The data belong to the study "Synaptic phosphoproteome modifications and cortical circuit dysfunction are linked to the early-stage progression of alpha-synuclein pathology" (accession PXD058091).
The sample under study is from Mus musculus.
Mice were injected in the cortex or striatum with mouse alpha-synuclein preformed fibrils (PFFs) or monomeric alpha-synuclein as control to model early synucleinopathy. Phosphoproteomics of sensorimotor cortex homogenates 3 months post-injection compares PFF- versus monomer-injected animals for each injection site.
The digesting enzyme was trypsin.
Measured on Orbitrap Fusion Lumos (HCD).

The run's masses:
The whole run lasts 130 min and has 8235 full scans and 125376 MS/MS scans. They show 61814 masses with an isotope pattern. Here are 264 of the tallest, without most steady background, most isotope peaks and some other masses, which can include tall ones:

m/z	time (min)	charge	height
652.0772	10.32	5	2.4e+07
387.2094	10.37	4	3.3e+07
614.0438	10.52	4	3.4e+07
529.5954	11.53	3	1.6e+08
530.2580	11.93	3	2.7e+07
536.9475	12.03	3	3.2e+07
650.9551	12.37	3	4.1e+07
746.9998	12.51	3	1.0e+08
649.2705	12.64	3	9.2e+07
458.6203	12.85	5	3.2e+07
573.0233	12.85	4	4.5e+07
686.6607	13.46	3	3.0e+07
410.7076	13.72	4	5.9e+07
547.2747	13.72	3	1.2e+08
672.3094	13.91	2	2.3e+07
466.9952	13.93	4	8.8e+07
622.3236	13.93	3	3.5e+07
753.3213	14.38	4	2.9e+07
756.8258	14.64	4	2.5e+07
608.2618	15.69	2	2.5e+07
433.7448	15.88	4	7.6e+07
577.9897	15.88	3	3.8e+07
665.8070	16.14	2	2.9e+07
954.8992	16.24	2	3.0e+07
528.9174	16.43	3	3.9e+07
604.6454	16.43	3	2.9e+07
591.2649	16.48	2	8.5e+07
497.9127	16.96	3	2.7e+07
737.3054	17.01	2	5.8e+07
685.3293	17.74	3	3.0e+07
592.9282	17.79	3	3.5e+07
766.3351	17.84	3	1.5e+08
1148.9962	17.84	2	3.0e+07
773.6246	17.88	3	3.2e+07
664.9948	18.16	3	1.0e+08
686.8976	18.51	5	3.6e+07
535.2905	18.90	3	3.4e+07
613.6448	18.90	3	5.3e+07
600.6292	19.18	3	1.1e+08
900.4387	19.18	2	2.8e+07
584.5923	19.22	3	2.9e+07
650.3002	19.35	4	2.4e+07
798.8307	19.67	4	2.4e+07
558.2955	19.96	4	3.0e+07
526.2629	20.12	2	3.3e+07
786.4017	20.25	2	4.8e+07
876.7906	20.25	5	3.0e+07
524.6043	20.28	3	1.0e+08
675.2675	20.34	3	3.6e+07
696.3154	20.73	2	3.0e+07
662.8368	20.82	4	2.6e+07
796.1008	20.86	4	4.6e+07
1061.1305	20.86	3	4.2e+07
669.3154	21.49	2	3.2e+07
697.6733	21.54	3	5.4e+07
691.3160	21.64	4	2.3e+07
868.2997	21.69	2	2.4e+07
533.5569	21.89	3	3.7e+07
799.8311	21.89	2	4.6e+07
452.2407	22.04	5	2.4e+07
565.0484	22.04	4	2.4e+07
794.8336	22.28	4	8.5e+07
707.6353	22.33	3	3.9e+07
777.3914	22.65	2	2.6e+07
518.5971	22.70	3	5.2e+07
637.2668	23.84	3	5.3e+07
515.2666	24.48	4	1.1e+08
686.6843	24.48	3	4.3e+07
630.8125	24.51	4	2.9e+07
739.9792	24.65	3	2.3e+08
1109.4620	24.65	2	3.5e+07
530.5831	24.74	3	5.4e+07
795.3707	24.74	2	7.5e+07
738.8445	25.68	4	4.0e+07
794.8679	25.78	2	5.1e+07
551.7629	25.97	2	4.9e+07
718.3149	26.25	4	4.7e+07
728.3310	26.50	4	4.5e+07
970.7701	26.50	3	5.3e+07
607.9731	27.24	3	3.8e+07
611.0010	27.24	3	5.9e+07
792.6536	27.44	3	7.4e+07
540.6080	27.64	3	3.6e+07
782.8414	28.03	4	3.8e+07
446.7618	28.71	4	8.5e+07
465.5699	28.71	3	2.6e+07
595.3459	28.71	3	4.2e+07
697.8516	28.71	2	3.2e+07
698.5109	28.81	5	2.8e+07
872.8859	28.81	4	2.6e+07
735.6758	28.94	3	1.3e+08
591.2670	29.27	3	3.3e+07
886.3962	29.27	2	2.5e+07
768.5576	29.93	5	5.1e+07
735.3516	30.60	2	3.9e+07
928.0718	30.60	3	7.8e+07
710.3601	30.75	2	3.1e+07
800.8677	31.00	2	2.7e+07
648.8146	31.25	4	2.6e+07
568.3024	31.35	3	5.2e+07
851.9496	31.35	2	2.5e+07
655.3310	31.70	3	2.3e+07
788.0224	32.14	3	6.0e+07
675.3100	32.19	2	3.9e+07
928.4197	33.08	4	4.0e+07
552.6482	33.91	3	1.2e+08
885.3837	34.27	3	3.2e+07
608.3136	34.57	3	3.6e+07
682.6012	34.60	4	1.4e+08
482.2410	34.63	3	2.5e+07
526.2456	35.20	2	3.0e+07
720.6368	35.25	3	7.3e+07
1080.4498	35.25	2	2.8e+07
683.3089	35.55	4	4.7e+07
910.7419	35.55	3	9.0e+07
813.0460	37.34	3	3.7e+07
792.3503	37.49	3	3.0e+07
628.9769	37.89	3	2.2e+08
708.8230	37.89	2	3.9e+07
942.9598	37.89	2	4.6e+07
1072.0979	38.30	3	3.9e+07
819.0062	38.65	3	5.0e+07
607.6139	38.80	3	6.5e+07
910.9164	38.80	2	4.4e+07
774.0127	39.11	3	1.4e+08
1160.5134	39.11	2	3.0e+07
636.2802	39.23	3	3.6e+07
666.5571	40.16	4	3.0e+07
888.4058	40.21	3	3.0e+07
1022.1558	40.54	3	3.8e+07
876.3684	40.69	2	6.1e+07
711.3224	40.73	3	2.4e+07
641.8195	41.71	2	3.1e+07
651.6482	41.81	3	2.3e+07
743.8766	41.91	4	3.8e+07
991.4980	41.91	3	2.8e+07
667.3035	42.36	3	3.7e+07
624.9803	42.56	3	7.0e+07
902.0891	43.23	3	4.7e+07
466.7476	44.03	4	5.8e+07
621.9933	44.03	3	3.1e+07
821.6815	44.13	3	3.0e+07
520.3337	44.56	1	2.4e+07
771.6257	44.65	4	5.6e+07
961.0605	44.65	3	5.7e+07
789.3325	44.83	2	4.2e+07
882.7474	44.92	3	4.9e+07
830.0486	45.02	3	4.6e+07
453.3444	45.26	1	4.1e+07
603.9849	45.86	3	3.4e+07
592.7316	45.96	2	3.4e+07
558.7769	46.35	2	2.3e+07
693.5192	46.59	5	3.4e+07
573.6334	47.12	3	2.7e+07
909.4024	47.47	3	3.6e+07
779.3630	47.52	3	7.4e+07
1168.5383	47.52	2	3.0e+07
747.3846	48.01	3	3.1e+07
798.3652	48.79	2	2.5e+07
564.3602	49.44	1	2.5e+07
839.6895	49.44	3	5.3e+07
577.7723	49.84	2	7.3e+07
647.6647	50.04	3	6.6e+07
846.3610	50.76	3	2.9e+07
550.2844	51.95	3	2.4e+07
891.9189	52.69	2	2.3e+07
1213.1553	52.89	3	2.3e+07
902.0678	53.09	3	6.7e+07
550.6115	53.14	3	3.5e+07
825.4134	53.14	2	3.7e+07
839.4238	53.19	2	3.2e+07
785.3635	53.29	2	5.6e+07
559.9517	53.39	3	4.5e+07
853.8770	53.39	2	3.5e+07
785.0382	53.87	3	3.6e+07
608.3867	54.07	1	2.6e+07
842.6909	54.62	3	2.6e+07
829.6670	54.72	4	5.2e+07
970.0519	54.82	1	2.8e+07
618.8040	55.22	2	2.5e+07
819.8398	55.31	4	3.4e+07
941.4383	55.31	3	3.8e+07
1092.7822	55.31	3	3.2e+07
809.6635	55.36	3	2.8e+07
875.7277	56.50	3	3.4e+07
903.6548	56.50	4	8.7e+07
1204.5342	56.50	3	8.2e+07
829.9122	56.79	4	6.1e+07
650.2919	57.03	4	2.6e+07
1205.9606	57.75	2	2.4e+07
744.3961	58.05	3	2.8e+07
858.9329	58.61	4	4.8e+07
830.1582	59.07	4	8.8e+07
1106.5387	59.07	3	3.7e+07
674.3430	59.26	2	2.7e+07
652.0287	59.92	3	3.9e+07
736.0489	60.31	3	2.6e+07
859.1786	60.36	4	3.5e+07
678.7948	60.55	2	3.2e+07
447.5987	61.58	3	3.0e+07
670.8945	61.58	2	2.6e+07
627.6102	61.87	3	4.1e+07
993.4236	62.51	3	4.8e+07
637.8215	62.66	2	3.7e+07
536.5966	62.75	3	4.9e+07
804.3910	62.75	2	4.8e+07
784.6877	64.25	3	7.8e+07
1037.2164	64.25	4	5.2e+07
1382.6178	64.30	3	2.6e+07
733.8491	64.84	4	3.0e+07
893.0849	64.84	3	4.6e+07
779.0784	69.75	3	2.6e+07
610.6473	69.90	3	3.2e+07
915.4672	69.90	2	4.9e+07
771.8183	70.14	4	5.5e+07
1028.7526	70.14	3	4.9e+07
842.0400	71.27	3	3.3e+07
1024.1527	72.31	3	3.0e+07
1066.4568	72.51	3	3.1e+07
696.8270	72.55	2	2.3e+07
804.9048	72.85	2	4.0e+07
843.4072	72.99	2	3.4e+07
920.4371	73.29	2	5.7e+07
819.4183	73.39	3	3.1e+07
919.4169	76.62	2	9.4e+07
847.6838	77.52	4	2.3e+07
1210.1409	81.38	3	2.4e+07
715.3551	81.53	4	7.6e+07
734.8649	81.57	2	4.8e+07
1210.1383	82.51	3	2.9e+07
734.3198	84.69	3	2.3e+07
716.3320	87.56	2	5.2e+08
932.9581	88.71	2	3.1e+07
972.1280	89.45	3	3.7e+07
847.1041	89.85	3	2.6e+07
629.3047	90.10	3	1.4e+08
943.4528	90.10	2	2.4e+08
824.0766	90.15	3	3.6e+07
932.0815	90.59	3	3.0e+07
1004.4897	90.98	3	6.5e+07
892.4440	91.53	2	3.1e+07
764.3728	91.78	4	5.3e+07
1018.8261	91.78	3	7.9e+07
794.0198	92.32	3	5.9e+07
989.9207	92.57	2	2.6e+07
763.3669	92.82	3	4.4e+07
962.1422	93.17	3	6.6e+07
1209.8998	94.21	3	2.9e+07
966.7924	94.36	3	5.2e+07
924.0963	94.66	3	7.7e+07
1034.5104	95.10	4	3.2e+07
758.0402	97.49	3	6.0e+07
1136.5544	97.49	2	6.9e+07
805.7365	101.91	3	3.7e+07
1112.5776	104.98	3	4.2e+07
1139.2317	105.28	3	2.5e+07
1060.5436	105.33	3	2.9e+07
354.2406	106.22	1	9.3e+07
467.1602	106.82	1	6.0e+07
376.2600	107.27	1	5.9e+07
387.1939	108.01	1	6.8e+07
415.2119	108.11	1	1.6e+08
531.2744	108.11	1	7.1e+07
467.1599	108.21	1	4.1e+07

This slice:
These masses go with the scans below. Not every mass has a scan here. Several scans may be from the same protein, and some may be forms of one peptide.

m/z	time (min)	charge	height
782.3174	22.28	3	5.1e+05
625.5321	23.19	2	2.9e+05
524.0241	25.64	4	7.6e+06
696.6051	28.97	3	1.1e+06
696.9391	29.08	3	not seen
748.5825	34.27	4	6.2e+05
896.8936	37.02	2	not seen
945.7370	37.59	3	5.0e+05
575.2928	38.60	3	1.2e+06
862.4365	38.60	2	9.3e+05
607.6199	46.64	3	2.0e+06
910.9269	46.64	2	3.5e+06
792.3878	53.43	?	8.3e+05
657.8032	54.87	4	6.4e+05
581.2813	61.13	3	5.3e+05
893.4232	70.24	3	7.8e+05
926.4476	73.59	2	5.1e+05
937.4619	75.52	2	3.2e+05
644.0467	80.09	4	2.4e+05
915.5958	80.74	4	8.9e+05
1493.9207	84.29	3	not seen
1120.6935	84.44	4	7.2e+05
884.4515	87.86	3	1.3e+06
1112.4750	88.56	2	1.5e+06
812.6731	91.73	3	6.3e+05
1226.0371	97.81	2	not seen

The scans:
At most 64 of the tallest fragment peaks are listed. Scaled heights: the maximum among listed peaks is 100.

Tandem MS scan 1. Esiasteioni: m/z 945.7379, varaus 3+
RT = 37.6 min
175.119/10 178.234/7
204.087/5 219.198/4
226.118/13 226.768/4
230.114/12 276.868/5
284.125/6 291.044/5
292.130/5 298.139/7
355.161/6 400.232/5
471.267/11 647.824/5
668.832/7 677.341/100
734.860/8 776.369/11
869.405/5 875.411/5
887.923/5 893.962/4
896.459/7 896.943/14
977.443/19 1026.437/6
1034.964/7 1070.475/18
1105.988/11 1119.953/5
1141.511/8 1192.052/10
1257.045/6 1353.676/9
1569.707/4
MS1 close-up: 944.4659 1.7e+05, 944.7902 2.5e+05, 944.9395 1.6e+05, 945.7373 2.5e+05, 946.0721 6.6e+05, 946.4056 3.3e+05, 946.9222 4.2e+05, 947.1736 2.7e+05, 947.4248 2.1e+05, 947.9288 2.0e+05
Assignments: 175.119 = y1 +R, 400.232 = y4 +GPA, 471.267 = y5 +A, 1353.676 = y12, 677.341 = y12²⁺, 734.860 = y13²⁺ +D, 1026.437 = y18²⁺, 226.118 = b3 +GPA, 355.161 = b4 +E, 668.832 = y12-NH3²⁺, 776.369 = y14-H3PO4²⁺, 869.405 = y16-H3PO4²⁺, 977.443 = y18-H3PO4²⁺, 1034.964 = y19-H3PO4²⁺, 1070.475 = y20-H3PO4²⁺, 1105.988 = y21-H3PO4²⁺, 1141.511 = y22-H3PO4²⁺, 298.139 = int. PAE
Proposed peptide: GPAETAAADSEADT[Phospho]DPEEERIEAGPAR 0.95
Source protein: F-box only protein 31 (Fbxo31, Q3TQF0)

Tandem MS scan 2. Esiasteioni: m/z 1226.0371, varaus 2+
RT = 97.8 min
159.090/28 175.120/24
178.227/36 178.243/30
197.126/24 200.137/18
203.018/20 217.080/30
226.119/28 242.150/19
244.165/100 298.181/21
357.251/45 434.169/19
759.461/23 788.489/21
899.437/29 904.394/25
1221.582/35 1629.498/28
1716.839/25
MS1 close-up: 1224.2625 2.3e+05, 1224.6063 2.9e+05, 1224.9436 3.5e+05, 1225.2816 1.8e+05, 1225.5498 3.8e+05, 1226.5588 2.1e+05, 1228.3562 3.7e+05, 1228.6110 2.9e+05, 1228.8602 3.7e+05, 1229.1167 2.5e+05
Assignments: 244.165 = y2 +PK, 357.251 = y3 +L, 759.461 = y7, 1221.582 = y11, 217.080 = b2 +TD, 1716.839 = y16-H2O, 904.394 = b8-H3PO4, 159.090 = imm W
Proposed peptide: TDFS[Phospho]WDGIN[Deamidated]LSMEDTTSILPK 0.80; alternatively TDFS[Phospho]WDGINLSMEDTTSILPK isolated at M+1 0.10
Source protein: Protein FAM131B (Fam131b, Q3TY60)

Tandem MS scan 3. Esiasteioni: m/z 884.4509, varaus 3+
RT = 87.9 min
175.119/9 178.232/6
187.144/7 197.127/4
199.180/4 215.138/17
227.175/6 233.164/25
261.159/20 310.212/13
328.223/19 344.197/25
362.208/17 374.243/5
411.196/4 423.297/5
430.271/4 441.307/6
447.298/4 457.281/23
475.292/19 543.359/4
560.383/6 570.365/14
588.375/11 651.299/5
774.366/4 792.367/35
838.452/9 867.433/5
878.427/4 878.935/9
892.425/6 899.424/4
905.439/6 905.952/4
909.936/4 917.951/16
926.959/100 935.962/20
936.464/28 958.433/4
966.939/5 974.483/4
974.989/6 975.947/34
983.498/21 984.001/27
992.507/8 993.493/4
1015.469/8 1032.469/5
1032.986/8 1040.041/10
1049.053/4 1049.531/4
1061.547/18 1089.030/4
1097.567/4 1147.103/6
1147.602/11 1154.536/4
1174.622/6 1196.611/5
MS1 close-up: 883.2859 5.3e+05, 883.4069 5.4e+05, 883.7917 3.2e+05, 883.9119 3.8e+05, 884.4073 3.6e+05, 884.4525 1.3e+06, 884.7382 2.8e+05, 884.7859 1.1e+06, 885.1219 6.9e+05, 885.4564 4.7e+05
Assignments: 175.119 = y1 +R, 792.367 = y7, 975.947 = y19²⁺, 1089.030 = y21²⁺ +LL, 261.159 = b2 +FI, 362.208 = b3 +T, 475.292 = b4 +L, 588.375 = b5 +L, 1015.469 = y10-H3PO4, 878.427 = y18-H3PO4²⁺, 926.959 = y19-H3PO4²⁺, 966.939 = y19-H2O²⁺, 983.498 = y20-H3PO4²⁺, 1040.041 = y21-H3PO4²⁺, 1147.103 = y23-H3PO4²⁺, 344.197 = b3-H2O, 457.281 = b4-H2O, 570.365 = b5-H2O, 233.164 = a2, 447.298 = a4, 560.383 = a5, 187.144 = int. IT-CO, 197.127 = int. IT-H2O, 199.180 = int. LL-CO, 215.138 = int. IT, 227.175 = int. LL, 310.212 = int. ITL-H2O, 328.223 = int. ITL, 411.196 = int. PGGAQ, 441.307 = int. ITLL, 984.001 = y20-H3PO4²⁺ 13C, 1147.602 = y23-H3PO4²⁺ 13C
Proposed peptide: FITLLLPGGAQTAVRPGS[Phospho]PSTSNMR 0.85
Source protein: Transformation/transcription domain-associated protein (Trrap, A0A1D5RLL4)

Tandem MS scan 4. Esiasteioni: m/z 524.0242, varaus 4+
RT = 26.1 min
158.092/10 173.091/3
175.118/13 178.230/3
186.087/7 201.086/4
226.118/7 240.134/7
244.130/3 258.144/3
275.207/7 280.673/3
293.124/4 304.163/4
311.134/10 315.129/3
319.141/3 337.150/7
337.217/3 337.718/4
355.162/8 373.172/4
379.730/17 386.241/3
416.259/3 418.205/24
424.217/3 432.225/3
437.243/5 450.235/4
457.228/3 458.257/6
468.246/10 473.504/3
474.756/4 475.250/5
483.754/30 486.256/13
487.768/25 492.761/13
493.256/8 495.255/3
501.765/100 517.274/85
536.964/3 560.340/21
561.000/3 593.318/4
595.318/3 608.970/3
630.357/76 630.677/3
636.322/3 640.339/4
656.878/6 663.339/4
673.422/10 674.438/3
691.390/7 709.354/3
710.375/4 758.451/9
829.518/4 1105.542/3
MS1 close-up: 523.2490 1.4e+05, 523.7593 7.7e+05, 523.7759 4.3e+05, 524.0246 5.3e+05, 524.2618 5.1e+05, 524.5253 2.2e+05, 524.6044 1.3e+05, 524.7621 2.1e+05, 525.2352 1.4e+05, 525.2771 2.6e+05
Assignments: none made
Proposed peptide: unidentified

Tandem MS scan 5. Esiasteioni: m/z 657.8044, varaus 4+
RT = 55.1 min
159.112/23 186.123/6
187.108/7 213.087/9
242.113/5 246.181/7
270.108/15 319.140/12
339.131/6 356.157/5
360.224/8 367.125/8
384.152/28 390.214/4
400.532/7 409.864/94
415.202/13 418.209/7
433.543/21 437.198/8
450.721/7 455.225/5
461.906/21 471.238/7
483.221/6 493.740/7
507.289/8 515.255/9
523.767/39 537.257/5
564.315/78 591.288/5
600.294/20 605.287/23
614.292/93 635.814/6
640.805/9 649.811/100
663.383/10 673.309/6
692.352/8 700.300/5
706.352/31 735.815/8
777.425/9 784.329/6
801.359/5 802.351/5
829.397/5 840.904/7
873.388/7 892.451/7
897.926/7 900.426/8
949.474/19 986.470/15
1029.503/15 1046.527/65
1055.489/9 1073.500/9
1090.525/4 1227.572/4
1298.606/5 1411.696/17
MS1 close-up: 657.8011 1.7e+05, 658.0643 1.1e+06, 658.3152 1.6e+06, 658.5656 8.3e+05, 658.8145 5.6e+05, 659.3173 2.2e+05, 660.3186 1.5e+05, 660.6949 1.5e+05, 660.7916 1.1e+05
Assignments: none made
Proposed peptide: unassigned

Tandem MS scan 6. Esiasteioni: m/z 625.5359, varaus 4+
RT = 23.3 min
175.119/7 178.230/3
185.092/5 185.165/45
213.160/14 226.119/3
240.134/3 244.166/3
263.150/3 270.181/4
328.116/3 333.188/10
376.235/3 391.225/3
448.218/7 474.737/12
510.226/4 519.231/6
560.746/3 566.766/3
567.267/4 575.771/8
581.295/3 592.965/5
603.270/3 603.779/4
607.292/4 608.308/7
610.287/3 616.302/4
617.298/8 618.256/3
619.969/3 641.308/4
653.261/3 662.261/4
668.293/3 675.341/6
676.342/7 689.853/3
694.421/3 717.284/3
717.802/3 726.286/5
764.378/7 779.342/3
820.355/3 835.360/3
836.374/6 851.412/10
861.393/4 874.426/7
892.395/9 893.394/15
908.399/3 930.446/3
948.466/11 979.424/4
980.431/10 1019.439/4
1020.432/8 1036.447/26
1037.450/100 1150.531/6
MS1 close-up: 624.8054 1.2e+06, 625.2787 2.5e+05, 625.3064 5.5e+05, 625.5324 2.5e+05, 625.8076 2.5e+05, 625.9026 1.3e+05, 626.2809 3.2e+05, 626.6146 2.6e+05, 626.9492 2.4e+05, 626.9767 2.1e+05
Assignments: 764.378 = y8, 851.412 = y9 +S, 948.466 = y10 +P, 474.737 = y10²⁺, 908.399 = b8, 560.746 = b10²⁺ +PD, 618.256 = b11²⁺ +D, 726.286 = b13²⁺ +SE, 930.446 = y10-H2O, 653.261 = b12-NH3²⁺, 717.284 = b13-H2O²⁺
Proposed peptide: GKSS[Phospho]PKENPDDSEVPSSSGIDSAK isolated at M+1 0.40; alternatively GKS[Phospho]SPKENPDDSEVPSSSGIDSAK isolated at M+1 0.10
Source protein: General transcription factor IIIC, polypeptide 3 (Gtf3c3, Q3TMP1), if the peptide is right

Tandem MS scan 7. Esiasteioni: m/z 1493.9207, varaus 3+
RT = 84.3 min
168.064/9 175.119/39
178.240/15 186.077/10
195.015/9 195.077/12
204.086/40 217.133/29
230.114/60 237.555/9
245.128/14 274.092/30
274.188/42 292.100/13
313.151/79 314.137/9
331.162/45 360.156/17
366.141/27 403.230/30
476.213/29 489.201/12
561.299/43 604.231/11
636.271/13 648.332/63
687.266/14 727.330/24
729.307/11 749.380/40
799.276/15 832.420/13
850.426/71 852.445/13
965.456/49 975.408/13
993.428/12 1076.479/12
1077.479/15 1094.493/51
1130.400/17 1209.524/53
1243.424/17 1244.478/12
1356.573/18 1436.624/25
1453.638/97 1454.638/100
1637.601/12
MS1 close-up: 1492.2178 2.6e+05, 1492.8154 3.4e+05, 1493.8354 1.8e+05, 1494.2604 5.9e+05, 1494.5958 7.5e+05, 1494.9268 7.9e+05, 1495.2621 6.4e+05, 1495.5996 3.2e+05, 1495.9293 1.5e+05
Assignments: 175.119 = y1 +R, 274.188 = y2 +V, 403.230 = y3 +E, 561.299 = y5 +GT, 648.332 = y6 +S, 749.380 = y7 +T, 850.426 = y8 +T, 965.456 = y9 +D, 1094.493 = y10 +E, 1209.524 = y11 +D, 1453.638 = y13 +PF, 727.330 = y13²⁺, 230.114 = b2 +TQ, 331.162 = b3 +T, 993.428 = b8, 832.420 = y8-H2O, 1076.479 = y10-H2O, 1077.479 = y10-NH3, 1436.624 = y13-NH3, 313.151 = b3-H2O, 314.137 = b3-NH3, 476.213 = b4-H2O, 217.133 = int. PF-CO, 245.128 = int. PF, 360.156 = int. PFD, 489.201 = int. PFDE, 1454.638 = y13 13C
Proposed peptide: TQTYPTDWSDDES[Phospho]NNPFSSTDANGDSNPFDEDTTSGTEVR 0.20; alternatively TQTYPTDWSDDESNNPFSSTDANGDS[Phospho]NPFDEDTTSGTEVR 0.20; alternatively TQTYPTDWS[Phospho]DDESNNPFSSTDANGDSNPFDEDTTSGTEVR 0.15; alternatively TQTYPTDWSDDESNNPFS[Phospho]STDANGDSNPFDEDTTSGTEVR 0.10
Source protein: Protein kinase C and casein kinase substrate in neurons protein 2 (Pacsin2, Q9WVE8), if the peptide is right

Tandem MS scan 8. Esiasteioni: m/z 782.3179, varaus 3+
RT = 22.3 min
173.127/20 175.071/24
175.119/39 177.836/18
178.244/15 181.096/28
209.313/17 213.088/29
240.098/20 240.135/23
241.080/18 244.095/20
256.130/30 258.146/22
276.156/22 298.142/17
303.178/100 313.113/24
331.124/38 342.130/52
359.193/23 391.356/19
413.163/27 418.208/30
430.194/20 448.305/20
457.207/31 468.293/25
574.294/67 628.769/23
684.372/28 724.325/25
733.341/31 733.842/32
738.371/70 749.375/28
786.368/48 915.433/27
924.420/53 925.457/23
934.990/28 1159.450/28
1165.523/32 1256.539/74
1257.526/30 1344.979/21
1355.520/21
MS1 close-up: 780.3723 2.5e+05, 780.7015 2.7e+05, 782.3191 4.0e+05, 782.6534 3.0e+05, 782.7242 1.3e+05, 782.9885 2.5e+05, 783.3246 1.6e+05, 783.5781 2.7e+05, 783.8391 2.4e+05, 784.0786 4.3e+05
Assignments: 175.119 = y1 +R, 303.178 = y2 +Q, 418.208 = y3 +D, 574.294 = y5 +GV, 786.368 = y7 +PD, 175.071 = b2 +SS, 1256.539 = y12-H3PO4, 628.769 = y12-H3PO4²⁺, 244.095 = b3-H2O, 331.124 = b4-H2O, 430.194 = b5-H2O, 457.207 = int. PSSNA
Proposed peptide: SSSSVSPSSNAPGSC[Carbamidomethyl]S[Phospho]PDGVDQR 0.80; alternatively SSSSVSPSSNAPGS[Phospho]C[Carbamidomethyl]SPDGVDQR 0.05
Source protein: Tyrosine-protein phosphatase non-receptor type 3 (Ptpn3, A2ALK8)

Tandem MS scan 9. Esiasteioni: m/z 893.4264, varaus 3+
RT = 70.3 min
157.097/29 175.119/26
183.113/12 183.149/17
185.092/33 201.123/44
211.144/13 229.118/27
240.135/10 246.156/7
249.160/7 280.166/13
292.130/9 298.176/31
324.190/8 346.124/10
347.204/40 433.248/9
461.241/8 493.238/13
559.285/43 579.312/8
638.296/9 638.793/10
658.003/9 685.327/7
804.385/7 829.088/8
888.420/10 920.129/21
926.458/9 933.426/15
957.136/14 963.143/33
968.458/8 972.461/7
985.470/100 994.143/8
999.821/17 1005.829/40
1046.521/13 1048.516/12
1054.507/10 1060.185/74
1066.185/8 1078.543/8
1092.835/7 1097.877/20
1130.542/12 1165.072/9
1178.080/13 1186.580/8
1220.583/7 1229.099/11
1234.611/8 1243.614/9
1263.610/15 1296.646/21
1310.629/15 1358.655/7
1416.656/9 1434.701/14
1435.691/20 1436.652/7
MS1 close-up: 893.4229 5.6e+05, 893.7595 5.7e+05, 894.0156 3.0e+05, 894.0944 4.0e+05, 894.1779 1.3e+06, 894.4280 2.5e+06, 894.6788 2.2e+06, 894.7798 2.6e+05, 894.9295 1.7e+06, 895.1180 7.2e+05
Assignments: 175.119 = y1 +R, 888.420 = y8, 985.470 = y9 +P, 493.238 = y9²⁺, 1296.646 = y12 +PTL, 229.118 = b2 +EV, 324.190 = b3-H2O, 201.123 = a2, 280.166 = int. LPS-H2O, 298.176 = int. LPS, 346.124 = int. TED
Proposed peptide: EVIATEDVASLSS[Phospho]PTLPSSSLSHDR 0.35; alternatively EVIATEDVASLS[Phospho]SPTLPSSSLSHDR 0.10; alternatively EVIAT[Phospho]EDVASLSSPTLPSSSLSHDR 0.10; alternatively EVIATEDVAS[Phospho]LSSPTLPSSSLSHDR 0.05
Source protein: LIM domain only 7 (Lmo7, A0AAQ4VMW3), if the peptide is right

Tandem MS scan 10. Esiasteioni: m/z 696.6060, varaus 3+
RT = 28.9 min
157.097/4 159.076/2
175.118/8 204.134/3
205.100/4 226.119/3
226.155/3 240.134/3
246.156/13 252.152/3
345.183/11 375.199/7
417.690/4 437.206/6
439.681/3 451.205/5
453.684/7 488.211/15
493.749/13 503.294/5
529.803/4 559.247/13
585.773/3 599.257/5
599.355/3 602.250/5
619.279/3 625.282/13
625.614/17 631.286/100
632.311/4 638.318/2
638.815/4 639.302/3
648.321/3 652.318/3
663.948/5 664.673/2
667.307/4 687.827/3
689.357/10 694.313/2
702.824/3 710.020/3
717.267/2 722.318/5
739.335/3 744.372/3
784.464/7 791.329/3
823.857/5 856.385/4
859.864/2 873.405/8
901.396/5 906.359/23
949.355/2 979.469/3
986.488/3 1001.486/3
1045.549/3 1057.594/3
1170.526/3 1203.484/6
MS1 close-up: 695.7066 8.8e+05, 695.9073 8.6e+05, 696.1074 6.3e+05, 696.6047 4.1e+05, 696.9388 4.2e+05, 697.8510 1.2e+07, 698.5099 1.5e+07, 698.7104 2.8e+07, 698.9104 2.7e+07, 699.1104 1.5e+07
Assignments: 175.118 = y1 +R, 246.156 = y2 +A, 375.199 = y3 +E, 503.294 = y4 +K, 252.152 = y4²⁺, 689.357 = y6 +GE, 345.183 = y6²⁺, 488.211 = b4, 559.247 = b5 +A, 722.318 = b6 +Y, 873.405 = y8-H3PO4, 437.206 = y8-H3PO4²⁺, 986.488 = y9-H3PO4, 493.749 = y9-H3PO4²⁺, 791.329 = b7-H3PO4, 906.359 = b8-H3PO4, 453.684 = b8-H3PO4²⁺, 694.313 = a6, 663.948 = parent-H3PO4³⁺
Proposed peptide: RDTDAYS[Phospho]DLS[Phospho]DGEKEAR 0.99
Source protein: Protein FAM131B (Fam131b, Q3TY60)

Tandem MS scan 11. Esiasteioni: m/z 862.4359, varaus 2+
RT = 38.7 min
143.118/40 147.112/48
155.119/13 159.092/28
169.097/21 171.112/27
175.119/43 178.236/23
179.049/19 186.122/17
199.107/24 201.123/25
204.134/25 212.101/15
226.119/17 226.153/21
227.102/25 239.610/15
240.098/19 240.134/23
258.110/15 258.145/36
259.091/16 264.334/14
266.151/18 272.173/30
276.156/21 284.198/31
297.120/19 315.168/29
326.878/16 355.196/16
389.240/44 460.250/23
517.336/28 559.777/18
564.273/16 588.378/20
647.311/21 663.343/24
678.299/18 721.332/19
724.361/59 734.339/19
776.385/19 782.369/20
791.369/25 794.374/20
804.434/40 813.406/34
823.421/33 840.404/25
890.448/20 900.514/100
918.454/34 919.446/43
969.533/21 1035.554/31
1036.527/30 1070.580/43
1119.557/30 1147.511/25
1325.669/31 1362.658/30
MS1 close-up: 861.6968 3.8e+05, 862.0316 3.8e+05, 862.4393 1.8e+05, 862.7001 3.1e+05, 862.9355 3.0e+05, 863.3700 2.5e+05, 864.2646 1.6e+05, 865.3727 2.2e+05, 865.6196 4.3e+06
Assignments: 147.112 = y1 +K, 276.156 = y2 +E, 389.240 = y3 +L, 517.336 = y4 +K, 588.378 = y5 +A, 900.514 = y8 +PTN, 171.112 = b2 +GL, 284.198 = b3 +L, 258.145 = y2-H2O, 969.533 = y9-H3PO4, 1070.580 = y10-H3PO4, 823.421 = b9-H3PO4, 143.118 = a2
Proposed peptide: GLLSGQTS[Phospho]PTNAKLEK 0.95
Source protein: BLOC-1-related complex subunit 5 (Borcs5, Q9D920)

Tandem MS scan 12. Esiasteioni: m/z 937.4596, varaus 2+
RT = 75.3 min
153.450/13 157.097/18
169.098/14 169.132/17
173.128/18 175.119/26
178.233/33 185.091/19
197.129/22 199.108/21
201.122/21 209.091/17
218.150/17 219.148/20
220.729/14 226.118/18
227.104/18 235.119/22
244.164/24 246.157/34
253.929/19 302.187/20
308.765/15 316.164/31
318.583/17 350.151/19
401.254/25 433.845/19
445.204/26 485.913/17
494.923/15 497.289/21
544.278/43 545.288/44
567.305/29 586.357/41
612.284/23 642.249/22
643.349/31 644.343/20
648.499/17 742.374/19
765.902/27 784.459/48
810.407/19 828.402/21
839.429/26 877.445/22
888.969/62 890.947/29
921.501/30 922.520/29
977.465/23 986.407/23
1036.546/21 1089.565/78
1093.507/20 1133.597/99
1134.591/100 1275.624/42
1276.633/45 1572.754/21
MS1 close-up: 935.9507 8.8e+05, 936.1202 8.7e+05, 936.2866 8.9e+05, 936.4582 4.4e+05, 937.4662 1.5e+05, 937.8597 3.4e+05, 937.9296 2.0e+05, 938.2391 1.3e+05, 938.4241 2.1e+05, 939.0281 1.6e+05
Assignments: 218.150 = y2 +AK, 586.357 = y6, 784.459 = y8 +PT, 1036.546 = y10 +DH, 1133.597 = y11 +P, 567.305 = y11²⁺, 642.249 = b5, 201.122 = y2-NH3, 316.164 = b3-H3PO4, 544.278 = b5-H3PO4, 643.349 = b6-H3PO4, 219.148 = a2, 1134.591 = y11 13C
Proposed peptide: VFS[Phospho]LDVPDHPTPTGLAK 0.99
Source protein: Protein phosphatase 1 regulatory subunit 29 (Elfn2, Q68FM6)

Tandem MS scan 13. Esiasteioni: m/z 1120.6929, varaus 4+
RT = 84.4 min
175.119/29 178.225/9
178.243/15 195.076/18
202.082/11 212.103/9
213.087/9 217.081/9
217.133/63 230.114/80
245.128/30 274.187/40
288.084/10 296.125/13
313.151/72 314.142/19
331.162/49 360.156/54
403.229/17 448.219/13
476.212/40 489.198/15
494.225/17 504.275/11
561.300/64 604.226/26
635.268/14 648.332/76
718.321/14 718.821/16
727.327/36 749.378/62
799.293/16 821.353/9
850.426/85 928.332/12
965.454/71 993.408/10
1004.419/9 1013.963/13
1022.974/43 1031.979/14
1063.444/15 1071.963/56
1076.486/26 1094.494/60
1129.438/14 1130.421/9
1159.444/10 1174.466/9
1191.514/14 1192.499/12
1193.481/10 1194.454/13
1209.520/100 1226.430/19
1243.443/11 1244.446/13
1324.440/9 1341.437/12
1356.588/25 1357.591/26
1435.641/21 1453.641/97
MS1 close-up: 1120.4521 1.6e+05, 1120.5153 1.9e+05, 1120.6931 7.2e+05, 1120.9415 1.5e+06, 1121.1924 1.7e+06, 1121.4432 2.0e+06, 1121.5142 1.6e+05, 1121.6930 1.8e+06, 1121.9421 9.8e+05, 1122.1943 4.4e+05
Assignments: 175.119 = y1 +R, 274.187 = y2 +V, 403.229 = y3 +E, 504.275 = y4 +T, 561.300 = y5 +G, 648.332 = y6 +S, 749.378 = y7 +T, 850.426 = y8 +T, 965.454 = y9 +D, 1094.494 = y10 +E, 1209.520 = y11 +D, 1356.588 = y12 +F, 1453.641 = y13 +P, 727.327 = y13²⁺, 230.114 = b2 +TQ, 331.162 = b3 +T, 494.225 = b4 +Y, 1076.486 = y10-H2O, 1191.514 = y11-H2O, 1192.499 = y11-NH3, 1435.641 = y13-H2O, 718.321 = y13-H2O²⁺, 212.103 = b2-H2O, 213.087 = b2-NH3, 313.151 = b3-H2O, 476.212 = b4-H2O, 202.082 = int. SN, 217.081 = int. TD, 217.133 = int. PF-CO, 245.128 = int. PF, 360.156 = int. PFD, 489.198 = int. PFDE, 604.226 = int. PFDED, 635.268 = int. PFSSTD, 718.821 = y13-H2O²⁺ 13C, 1357.591 = y12 13C
Proposed peptide: TQTYPTDWS[Phospho]DDESNNPFSSTDANGDSNPFDEDTTSGTEVR 0.35; alternatively TQTYPTDWSDDES[Phospho]NNPFSSTDANGDSNPFDEDTTSGTEVR 0.20; alternatively TQTYPTDWSDDESNNPFSS[Phospho]TDANGDSNPFDEDTTSGTEVR 0.10; alternatively TQTYPTDWSDDESNNPFS[Phospho]STDANGDSNPFDEDTTSGTEVR 0.10
Source protein: Protein kinase C and casein kinase substrate in neurons protein 2 (Pacsin2, Q9WVE8), if the peptide is right

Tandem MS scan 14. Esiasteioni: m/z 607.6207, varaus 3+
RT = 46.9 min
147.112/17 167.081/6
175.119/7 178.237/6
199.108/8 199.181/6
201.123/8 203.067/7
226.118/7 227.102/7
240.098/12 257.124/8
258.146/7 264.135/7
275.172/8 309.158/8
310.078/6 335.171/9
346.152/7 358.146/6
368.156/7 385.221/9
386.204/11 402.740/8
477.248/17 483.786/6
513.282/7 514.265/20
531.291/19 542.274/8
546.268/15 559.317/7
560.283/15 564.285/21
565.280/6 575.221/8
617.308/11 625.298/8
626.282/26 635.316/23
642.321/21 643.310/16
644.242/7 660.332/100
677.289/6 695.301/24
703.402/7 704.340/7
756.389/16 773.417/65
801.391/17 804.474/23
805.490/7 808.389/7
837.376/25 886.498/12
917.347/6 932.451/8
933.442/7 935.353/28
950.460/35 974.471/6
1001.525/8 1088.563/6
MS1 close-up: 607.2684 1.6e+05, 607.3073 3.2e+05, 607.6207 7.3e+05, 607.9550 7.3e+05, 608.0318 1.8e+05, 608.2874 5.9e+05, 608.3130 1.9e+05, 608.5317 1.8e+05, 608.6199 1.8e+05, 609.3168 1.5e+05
Assignments: 147.112 = y1 +K, 275.172 = y2 +Q, 531.291 = y4 +QQ, 660.332 = y5 +E, 773.417 = y6 +I, 886.498 = y7 +L, 1001.525 = y8 +D, 1088.563 = y9 +S, 756.389 = y14²⁺, 310.078 = b3 +AAS[Phospho], 575.221 = b6 +PPA, 935.353 = b10, 258.146 = y2-NH3, 385.221 = y3-H2O, 386.204 = y3-NH3, 513.282 = y4-H2O, 514.265 = y4-NH3, 642.321 = y5-H2O, 643.310 = y5-NH3, 309.158 = b4-H3PO4, 477.248 = b6-H3PO4, 564.285 = b7-H3PO4, 644.242 = b7-H2O, 635.316 = b8-H3PO4, 837.376 = b10-H3PO4, 917.347 = b10-H2O, 950.460 = b11-H3PO4, 203.067 = int. SD, 257.124 = int. QQ
Proposed peptide: AAS[Phospho]PPASASDLIEQQQK 0.99
Source protein: Striatin-interacting protein 1 (Strip1, Q8C079)

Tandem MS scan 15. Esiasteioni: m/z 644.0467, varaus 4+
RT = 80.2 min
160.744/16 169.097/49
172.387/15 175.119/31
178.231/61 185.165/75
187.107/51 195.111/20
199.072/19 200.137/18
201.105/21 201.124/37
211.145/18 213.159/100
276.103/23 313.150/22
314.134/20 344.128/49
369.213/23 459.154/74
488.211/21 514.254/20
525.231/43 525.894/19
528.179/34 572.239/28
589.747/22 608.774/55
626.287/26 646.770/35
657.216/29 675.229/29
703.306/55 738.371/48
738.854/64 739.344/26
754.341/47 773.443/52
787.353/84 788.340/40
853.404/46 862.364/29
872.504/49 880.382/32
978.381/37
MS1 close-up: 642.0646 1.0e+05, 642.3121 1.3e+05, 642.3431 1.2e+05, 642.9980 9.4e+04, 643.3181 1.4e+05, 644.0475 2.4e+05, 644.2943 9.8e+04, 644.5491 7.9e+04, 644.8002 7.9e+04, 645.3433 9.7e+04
Assignments: 187.107 = y2 +PA, 978.381 = y8, 589.747 = y10²⁺ +SL, 646.770 = y11²⁺ +N, 703.306 = y12²⁺ +L, 787.353 = y14²⁺ +PA, 525.231 = y14³⁺, 213.159 = b2 +LV, 169.097 = y2-H2O, 880.382 = y8-H3PO4, 738.371 = y14-H3PO4²⁺, 853.404 = b8-H2O, 185.165 = a2, 314.134 = int. SEP, 344.128 = int. PMD, 459.154 = int. PMDD, 488.211 = int. DDTR, 675.229 = int. PMDDSE
Proposed peptide: LVLPMDDSEPALNSLDDTRHS[Phospho]PA 0.80; alternatively LVLPMDDSEPALNSLDDT[Phospho]RHSPA 0.05
Source protein: Sodium/hydrogen exchanger 6 (Slc9a6, A1L3P4)

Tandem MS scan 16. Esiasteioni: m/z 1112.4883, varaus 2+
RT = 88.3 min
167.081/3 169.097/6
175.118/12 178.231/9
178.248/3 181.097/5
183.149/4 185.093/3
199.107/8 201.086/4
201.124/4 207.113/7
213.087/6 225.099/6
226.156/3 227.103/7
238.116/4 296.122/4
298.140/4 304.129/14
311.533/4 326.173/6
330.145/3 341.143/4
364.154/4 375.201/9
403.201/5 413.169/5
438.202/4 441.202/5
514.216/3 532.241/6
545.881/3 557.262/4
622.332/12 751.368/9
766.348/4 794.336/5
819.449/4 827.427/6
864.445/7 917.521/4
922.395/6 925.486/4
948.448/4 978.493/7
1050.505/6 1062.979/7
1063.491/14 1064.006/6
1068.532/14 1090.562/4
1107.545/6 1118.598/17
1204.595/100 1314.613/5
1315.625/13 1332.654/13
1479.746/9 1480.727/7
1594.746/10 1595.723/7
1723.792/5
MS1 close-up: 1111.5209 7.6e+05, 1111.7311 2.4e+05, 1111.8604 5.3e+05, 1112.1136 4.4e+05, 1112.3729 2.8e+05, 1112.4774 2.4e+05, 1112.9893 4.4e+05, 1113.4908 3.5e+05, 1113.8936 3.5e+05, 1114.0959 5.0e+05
Assignments: 175.118 = y1 +R, 622.332 = y6, 751.368 = y7 +E, 864.445 = y8 +L, 978.493 = y9 +N, 1107.545 = y10 +E, 1204.595 = y11 +P, 1332.654 = y12 +Q, 1594.746 = y14 +DF, 1723.792 = y15 +E, 1315.625 = y12-NH3, 304.129 = b3-H3PO4, 403.201 = b4-H3PO4, 532.241 = b5-H3PO4, 794.336 = b7-H3PO4, 922.395 = b8-H3PO4, 207.113 = a2, 1063.491 = parent-H3PO4²⁺, 199.107 = int. PE-CO, 227.103 = int. PE, 341.143 = int. PEN
Proposed peptide: AYS[Phospho]VEDFQPENLESGGVFR 0.99
Source protein: Somatostatin receptor type 1 (Sstr1, P30873)

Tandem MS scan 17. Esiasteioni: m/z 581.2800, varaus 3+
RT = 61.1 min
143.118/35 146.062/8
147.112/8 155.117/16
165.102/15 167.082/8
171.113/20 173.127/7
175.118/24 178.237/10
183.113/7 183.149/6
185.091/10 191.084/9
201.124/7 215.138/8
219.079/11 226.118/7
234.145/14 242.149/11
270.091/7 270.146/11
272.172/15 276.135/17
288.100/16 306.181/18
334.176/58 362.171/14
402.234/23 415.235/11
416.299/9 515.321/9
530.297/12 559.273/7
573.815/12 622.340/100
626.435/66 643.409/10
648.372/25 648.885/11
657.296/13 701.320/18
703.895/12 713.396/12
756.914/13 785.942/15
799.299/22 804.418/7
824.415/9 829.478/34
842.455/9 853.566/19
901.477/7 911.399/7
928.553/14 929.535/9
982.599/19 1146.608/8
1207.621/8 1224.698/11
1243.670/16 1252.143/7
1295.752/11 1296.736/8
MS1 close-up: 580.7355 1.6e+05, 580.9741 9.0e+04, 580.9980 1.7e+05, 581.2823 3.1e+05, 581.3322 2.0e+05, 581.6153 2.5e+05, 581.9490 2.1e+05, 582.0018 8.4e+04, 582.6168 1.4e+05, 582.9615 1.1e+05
Assignments: 147.112 = y1 +K, 234.145 = y2 +S, 402.234 = y4 +PA, 515.321 = y5 +L, 643.409 = y6 +K, 829.478 = y8 +GE, 415.235 = y8²⁺, 928.553 = y9 +V, 530.297 = y10²⁺ +M, 1146.608 = y11 +S, 573.815 = y11²⁺, 1243.670 = y12 +P, 622.340 = y12²⁺, 219.079 = b2 +MS, 713.396 = y14-H3PO4²⁺, 756.914 = y15-H3PO4²⁺, 288.100 = b3-H3PO4, 191.084 = a2
Proposed peptide: MSS[Phospho]IPSMVGEKLPASK 0.98
Source protein: Protein phosphatase 1 regulatory subunit 29 (Elfn2, Q68FM6)
Probably mixed in: AVFQANQENLPILKR, 3+, precursor 581.00. Ions: 171.113 = b2, 175.118 = y1, 416.299 = y3, 626.435 = y5, 853.566 = y7, 982.599 = y8, 1224.698 = y10

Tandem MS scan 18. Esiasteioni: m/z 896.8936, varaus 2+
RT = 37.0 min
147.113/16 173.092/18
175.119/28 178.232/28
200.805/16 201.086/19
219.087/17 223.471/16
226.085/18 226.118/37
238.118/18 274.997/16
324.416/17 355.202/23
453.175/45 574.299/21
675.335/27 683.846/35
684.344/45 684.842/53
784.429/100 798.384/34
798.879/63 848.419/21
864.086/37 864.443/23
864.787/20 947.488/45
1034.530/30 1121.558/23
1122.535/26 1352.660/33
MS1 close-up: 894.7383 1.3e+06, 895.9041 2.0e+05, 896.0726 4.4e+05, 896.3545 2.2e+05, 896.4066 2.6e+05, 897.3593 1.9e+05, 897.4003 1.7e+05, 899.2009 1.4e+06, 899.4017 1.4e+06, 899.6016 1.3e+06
Assignments: 175.119 = y1 +R, 574.299 = y6, 784.429 = y8 +PI, 947.488 = y9 +Y, 1034.530 = y10 +S, 1121.558 = y11 +S, 1352.660 = y14 +GSS, 226.118 = int. AGP
Proposed peptide: S[Phospho]SSVGSSSSYPISSAGPR 0.40; alternatively SSS[Phospho]VGSSSSYPISSAGPR 0.30; alternatively SS[Phospho]SVGSSSSYPISSAGPR 0.15
Source protein: Plectin (Plec, Q9QXS1)

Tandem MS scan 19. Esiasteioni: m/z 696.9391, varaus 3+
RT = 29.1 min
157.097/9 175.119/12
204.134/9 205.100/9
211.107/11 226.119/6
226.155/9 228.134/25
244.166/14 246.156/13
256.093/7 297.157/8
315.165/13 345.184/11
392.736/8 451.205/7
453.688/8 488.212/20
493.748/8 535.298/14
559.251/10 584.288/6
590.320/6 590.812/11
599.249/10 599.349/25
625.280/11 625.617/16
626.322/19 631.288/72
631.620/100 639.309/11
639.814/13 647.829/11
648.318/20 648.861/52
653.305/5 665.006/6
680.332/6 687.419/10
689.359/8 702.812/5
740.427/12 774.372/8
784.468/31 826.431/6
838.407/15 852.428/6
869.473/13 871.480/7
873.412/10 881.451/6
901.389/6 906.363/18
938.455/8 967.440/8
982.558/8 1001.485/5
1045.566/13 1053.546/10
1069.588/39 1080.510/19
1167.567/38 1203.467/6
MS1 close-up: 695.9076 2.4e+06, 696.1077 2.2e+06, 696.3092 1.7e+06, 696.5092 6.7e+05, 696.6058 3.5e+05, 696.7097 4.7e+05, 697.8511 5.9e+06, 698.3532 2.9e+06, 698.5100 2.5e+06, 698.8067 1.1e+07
Assignments: 175.119 = y1 +R, 246.156 = y2 +A, 689.359 = y6, 345.184 = y6²⁺, 488.212 = b4, 559.251 = b5 +A, 873.412 = y8-H3PO4, 493.748 = y9-H3PO4²⁺, 906.363 = b8-H3PO4, 453.688 = b8-H3PO4²⁺
Proposed peptide: RDTDAYS[Phospho]DLS[Phospho]DGEKEAR isolated at M+1 0.70
Source protein: Protein FAM131B (Fam131b, Q3TY60), if the peptide is right

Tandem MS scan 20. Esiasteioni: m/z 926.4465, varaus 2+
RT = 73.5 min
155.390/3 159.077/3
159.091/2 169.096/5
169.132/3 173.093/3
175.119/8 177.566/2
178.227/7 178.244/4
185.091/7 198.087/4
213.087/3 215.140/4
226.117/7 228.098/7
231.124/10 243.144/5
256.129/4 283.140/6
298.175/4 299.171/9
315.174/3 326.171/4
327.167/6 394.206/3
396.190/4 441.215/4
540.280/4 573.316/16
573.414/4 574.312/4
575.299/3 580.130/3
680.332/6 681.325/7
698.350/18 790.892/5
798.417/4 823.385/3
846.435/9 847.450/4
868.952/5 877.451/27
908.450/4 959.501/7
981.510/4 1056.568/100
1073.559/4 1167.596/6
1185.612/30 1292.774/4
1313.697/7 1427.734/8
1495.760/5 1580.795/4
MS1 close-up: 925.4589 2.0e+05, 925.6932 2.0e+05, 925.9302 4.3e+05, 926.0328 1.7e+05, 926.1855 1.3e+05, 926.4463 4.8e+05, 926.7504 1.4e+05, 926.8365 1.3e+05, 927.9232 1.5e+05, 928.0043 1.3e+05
Assignments: 175.119 = y1 +R, 573.316 = y5, 846.435 = y7 +C[Carbamidomethyl]L, 959.501 = y8 +I, 1056.568 = y9 +P, 1185.612 = y10 +E, 1313.697 = y11 +K, 1427.734 = y12 +N, 159.077 = b2 +SA, 1167.596 = y10-H2O, 798.417 = y14-H3PO4²⁺, 228.098 = b3-H3PO4, 327.167 = b4-H3PO4, 441.215 = b5-H3PO4, 698.350 = b7-H3PO4, 877.451 = parent-H3PO4²⁺, 243.144 = int. NK
Proposed peptide: SAS[Phospho]VNKEPIC[Carbamidomethyl]LPGIMR 0.90; alternatively S[Phospho]ASVNKEPIC[Carbamidomethyl]LPGIMR 0.05
Source protein: LIM domain only 7 (Lmo7, A0AAQ4VMW3)

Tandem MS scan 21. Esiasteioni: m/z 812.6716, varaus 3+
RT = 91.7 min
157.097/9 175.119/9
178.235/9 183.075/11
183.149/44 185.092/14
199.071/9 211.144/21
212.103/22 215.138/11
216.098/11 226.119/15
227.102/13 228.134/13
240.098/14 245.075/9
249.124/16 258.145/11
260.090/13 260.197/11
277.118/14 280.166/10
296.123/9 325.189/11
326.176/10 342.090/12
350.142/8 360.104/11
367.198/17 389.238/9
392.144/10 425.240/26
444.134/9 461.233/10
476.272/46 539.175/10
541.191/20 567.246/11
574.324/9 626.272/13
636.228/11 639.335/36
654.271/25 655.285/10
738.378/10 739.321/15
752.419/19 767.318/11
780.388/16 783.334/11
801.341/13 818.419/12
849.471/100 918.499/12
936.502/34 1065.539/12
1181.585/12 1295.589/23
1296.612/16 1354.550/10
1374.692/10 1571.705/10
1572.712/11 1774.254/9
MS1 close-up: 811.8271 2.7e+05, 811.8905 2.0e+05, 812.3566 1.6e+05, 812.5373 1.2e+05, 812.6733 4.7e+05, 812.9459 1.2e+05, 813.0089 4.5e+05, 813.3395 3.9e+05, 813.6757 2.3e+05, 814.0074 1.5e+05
Assignments: 389.238 = y3 +LEK, 476.272 = y4 +S, 639.335 = y5 +Y, 752.419 = y6 +L, 849.471 = y7 +P, 425.240 = y7²⁺, 936.502 = y8 +S, 1065.539 = y9 +E, 1295.589 = y11 +DD, 1571.705 = y13 +FE, 258.145 = y2-H2O, 918.499 = y8-H2O, 183.075 = b2-H2O, 240.098 = b3-H2O, 767.318 = b8-H3PO4, 260.090 = int. SGD, 342.090 = int. EDD-H2O, 360.104 = int. EDD, 392.144 = int. FED, 574.324 = int. PLYSL, 1572.712 = y13 13C
Proposed peptide: [Acetyl]-ASGDDS[Phospho]PIFEDDESPLYSLEK 0.70; alternatively [Acetyl]-AS[Phospho]GDDSPIFEDDESPLYSLEK 0.20
Source protein: Fas apoptotic inhibitory molecule 1 (Faim, D3Z3C1)

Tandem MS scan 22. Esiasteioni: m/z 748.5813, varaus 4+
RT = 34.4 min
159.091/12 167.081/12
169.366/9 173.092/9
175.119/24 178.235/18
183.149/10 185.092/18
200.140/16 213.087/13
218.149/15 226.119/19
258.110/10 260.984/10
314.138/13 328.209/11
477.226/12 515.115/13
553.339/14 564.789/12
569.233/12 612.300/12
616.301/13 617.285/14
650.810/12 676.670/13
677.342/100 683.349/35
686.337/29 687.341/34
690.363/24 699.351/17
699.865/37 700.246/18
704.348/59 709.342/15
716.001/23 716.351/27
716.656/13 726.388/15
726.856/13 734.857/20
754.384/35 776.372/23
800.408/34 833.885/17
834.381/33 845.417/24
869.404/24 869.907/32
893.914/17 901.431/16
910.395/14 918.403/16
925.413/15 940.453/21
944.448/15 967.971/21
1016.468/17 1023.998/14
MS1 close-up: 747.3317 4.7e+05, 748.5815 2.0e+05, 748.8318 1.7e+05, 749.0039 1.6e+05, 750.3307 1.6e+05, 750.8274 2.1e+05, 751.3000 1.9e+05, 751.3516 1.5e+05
Relative to scan 1, the neutral mass is about 156.10 Da heavier. Recurring here: that scan's y1, y12²⁺ and y13²⁺.
Assignments: 175.119 = y1 +R, 677.342 = y12²⁺, 734.857 = y13²⁺ +D, 918.403 = y16²⁺ +ADT[Phospho], 683.349 = b7, 754.384 = b8 +A, 940.453 = b10 +AD, 776.372 = y14-H3PO4²⁺, 833.885 = y15-H3PO4²⁺, 869.404 = y16-H3PO4²⁺, 726.388 = a8, 226.119 = int. GPA, 258.110 = int. AAD, 834.381 = y15-H3PO4²⁺ 13C, 869.907 = y16-H3PO4²⁺ 13C
Proposed peptide: RGPAETAAADSEADT[Phospho]DPEEERIEAGPAR 0.90
Source protein: F-box only protein 31 (Fbxo31, Q3TQF0)

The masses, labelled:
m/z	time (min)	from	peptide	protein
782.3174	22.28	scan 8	SSSSVSPSSNAPGSC[Carbamidomethyl]S[Phospho]PDGVDQR (site uncertain)	Ptpn3
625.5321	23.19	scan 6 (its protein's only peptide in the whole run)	GKSS[Phospho]PKENPDDSEVPSSSGIDSAK isolated at M+1 (only a guess)	Gtf3c3, if the peptide is right (rests on one peptide)
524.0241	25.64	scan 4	unassigned	-
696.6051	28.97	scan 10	RDTDAYS[Phospho]DLS[Phospho]DGEKEAR	Fam131b
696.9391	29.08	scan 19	RDTDAYS[Phospho]DLS[Phospho]DGEKEAR isolated at M+1 (uncertain)	Fam131b, if the peptide is right
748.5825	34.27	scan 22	RGPAETAAADSEADT[Phospho]DPEEERIEAGPAR	Fbxo31
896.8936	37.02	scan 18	S[Phospho]SSVGSSSSYPISSAGPR (site uncertain)	Plec
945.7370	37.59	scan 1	GPAETAAADSEADT[Phospho]DPEEERIEAGPAR	Fbxo31
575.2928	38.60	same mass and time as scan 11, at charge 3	GLLSGQTS[Phospho]PTNAKLEK	Borcs5
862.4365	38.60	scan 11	GLLSGQTS[Phospho]PTNAKLEK	Borcs5
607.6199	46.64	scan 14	AAS[Phospho]PPASASDLIEQQQK	Strip1
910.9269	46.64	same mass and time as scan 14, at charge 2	AAS[Phospho]PPASASDLIEQQQK	Strip1
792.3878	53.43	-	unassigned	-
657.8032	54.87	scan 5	unassigned	-
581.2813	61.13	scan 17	MSS[Phospho]IPSMVGEKLPASK	Elfn2
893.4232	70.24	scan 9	EVIATEDVASLSS[Phospho]PTLPSSSLSHDR (only a guess)	Lmo7, if the peptide is right
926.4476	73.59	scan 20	SAS[Phospho]VNKEPIC[Carbamidomethyl]LPGIMR (site uncertain)	Lmo7
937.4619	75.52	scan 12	VFS[Phospho]LDVPDHPTPTGLAK	Elfn2
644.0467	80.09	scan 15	LVLPMDDSEPALNSLDDTRHS[Phospho]PA (site uncertain)	Slc9a6
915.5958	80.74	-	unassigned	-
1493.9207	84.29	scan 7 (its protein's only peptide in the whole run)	TQTYPTDWSDDES[Phospho]NNPFSSTDANGDSNPFDEDTTSGTEVR (only a guess)	Pacsin2, if the peptide is right (rests on one peptide)
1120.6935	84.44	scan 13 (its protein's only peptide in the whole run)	TQTYPTDWS[Phospho]DDESNNPFSSTDANGDSNPFDEDTTSGTEVR (only a guess)	Pacsin2, if the peptide is right (rests on one peptide)
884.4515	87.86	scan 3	FITLLLPGGAQTAVRPGS[Phospho]PSTSNMR	Trrap
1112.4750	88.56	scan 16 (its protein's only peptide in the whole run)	AYS[Phospho]VEDFQPENLESGGVFR	Sstr1 (rests on one peptide)
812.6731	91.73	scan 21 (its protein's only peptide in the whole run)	[Acetyl]-ASGDDS[Phospho]PIFEDDESPLYSLEK (site uncertain)	Faim (rests on one peptide)
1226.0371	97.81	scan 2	TDFS[Phospho]WDGIN[Deamidated]LSMEDTTSILPK (uncertain)	Fam131b

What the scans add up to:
- Scans 1 and 22: 2 peptides of F-box only protein 31 (Fbxo31, Q3TQF0). These scans cover residues 23-50 of its 507 residues.
- Scans 2 and 10: 2 peptides of Protein FAM131B (Fam131b, Q3TY60). These scans cover residues 22-42 and 108-124 of its 332 residues. Scan 19 may belong here too.
- Scans 12 and 17: 2 peptides of Protein phosphatase 1 regulatory subunit 29 (Elfn2, Q68FM6). These scans cover residues 470-485 and 645-661 of its 823 residues.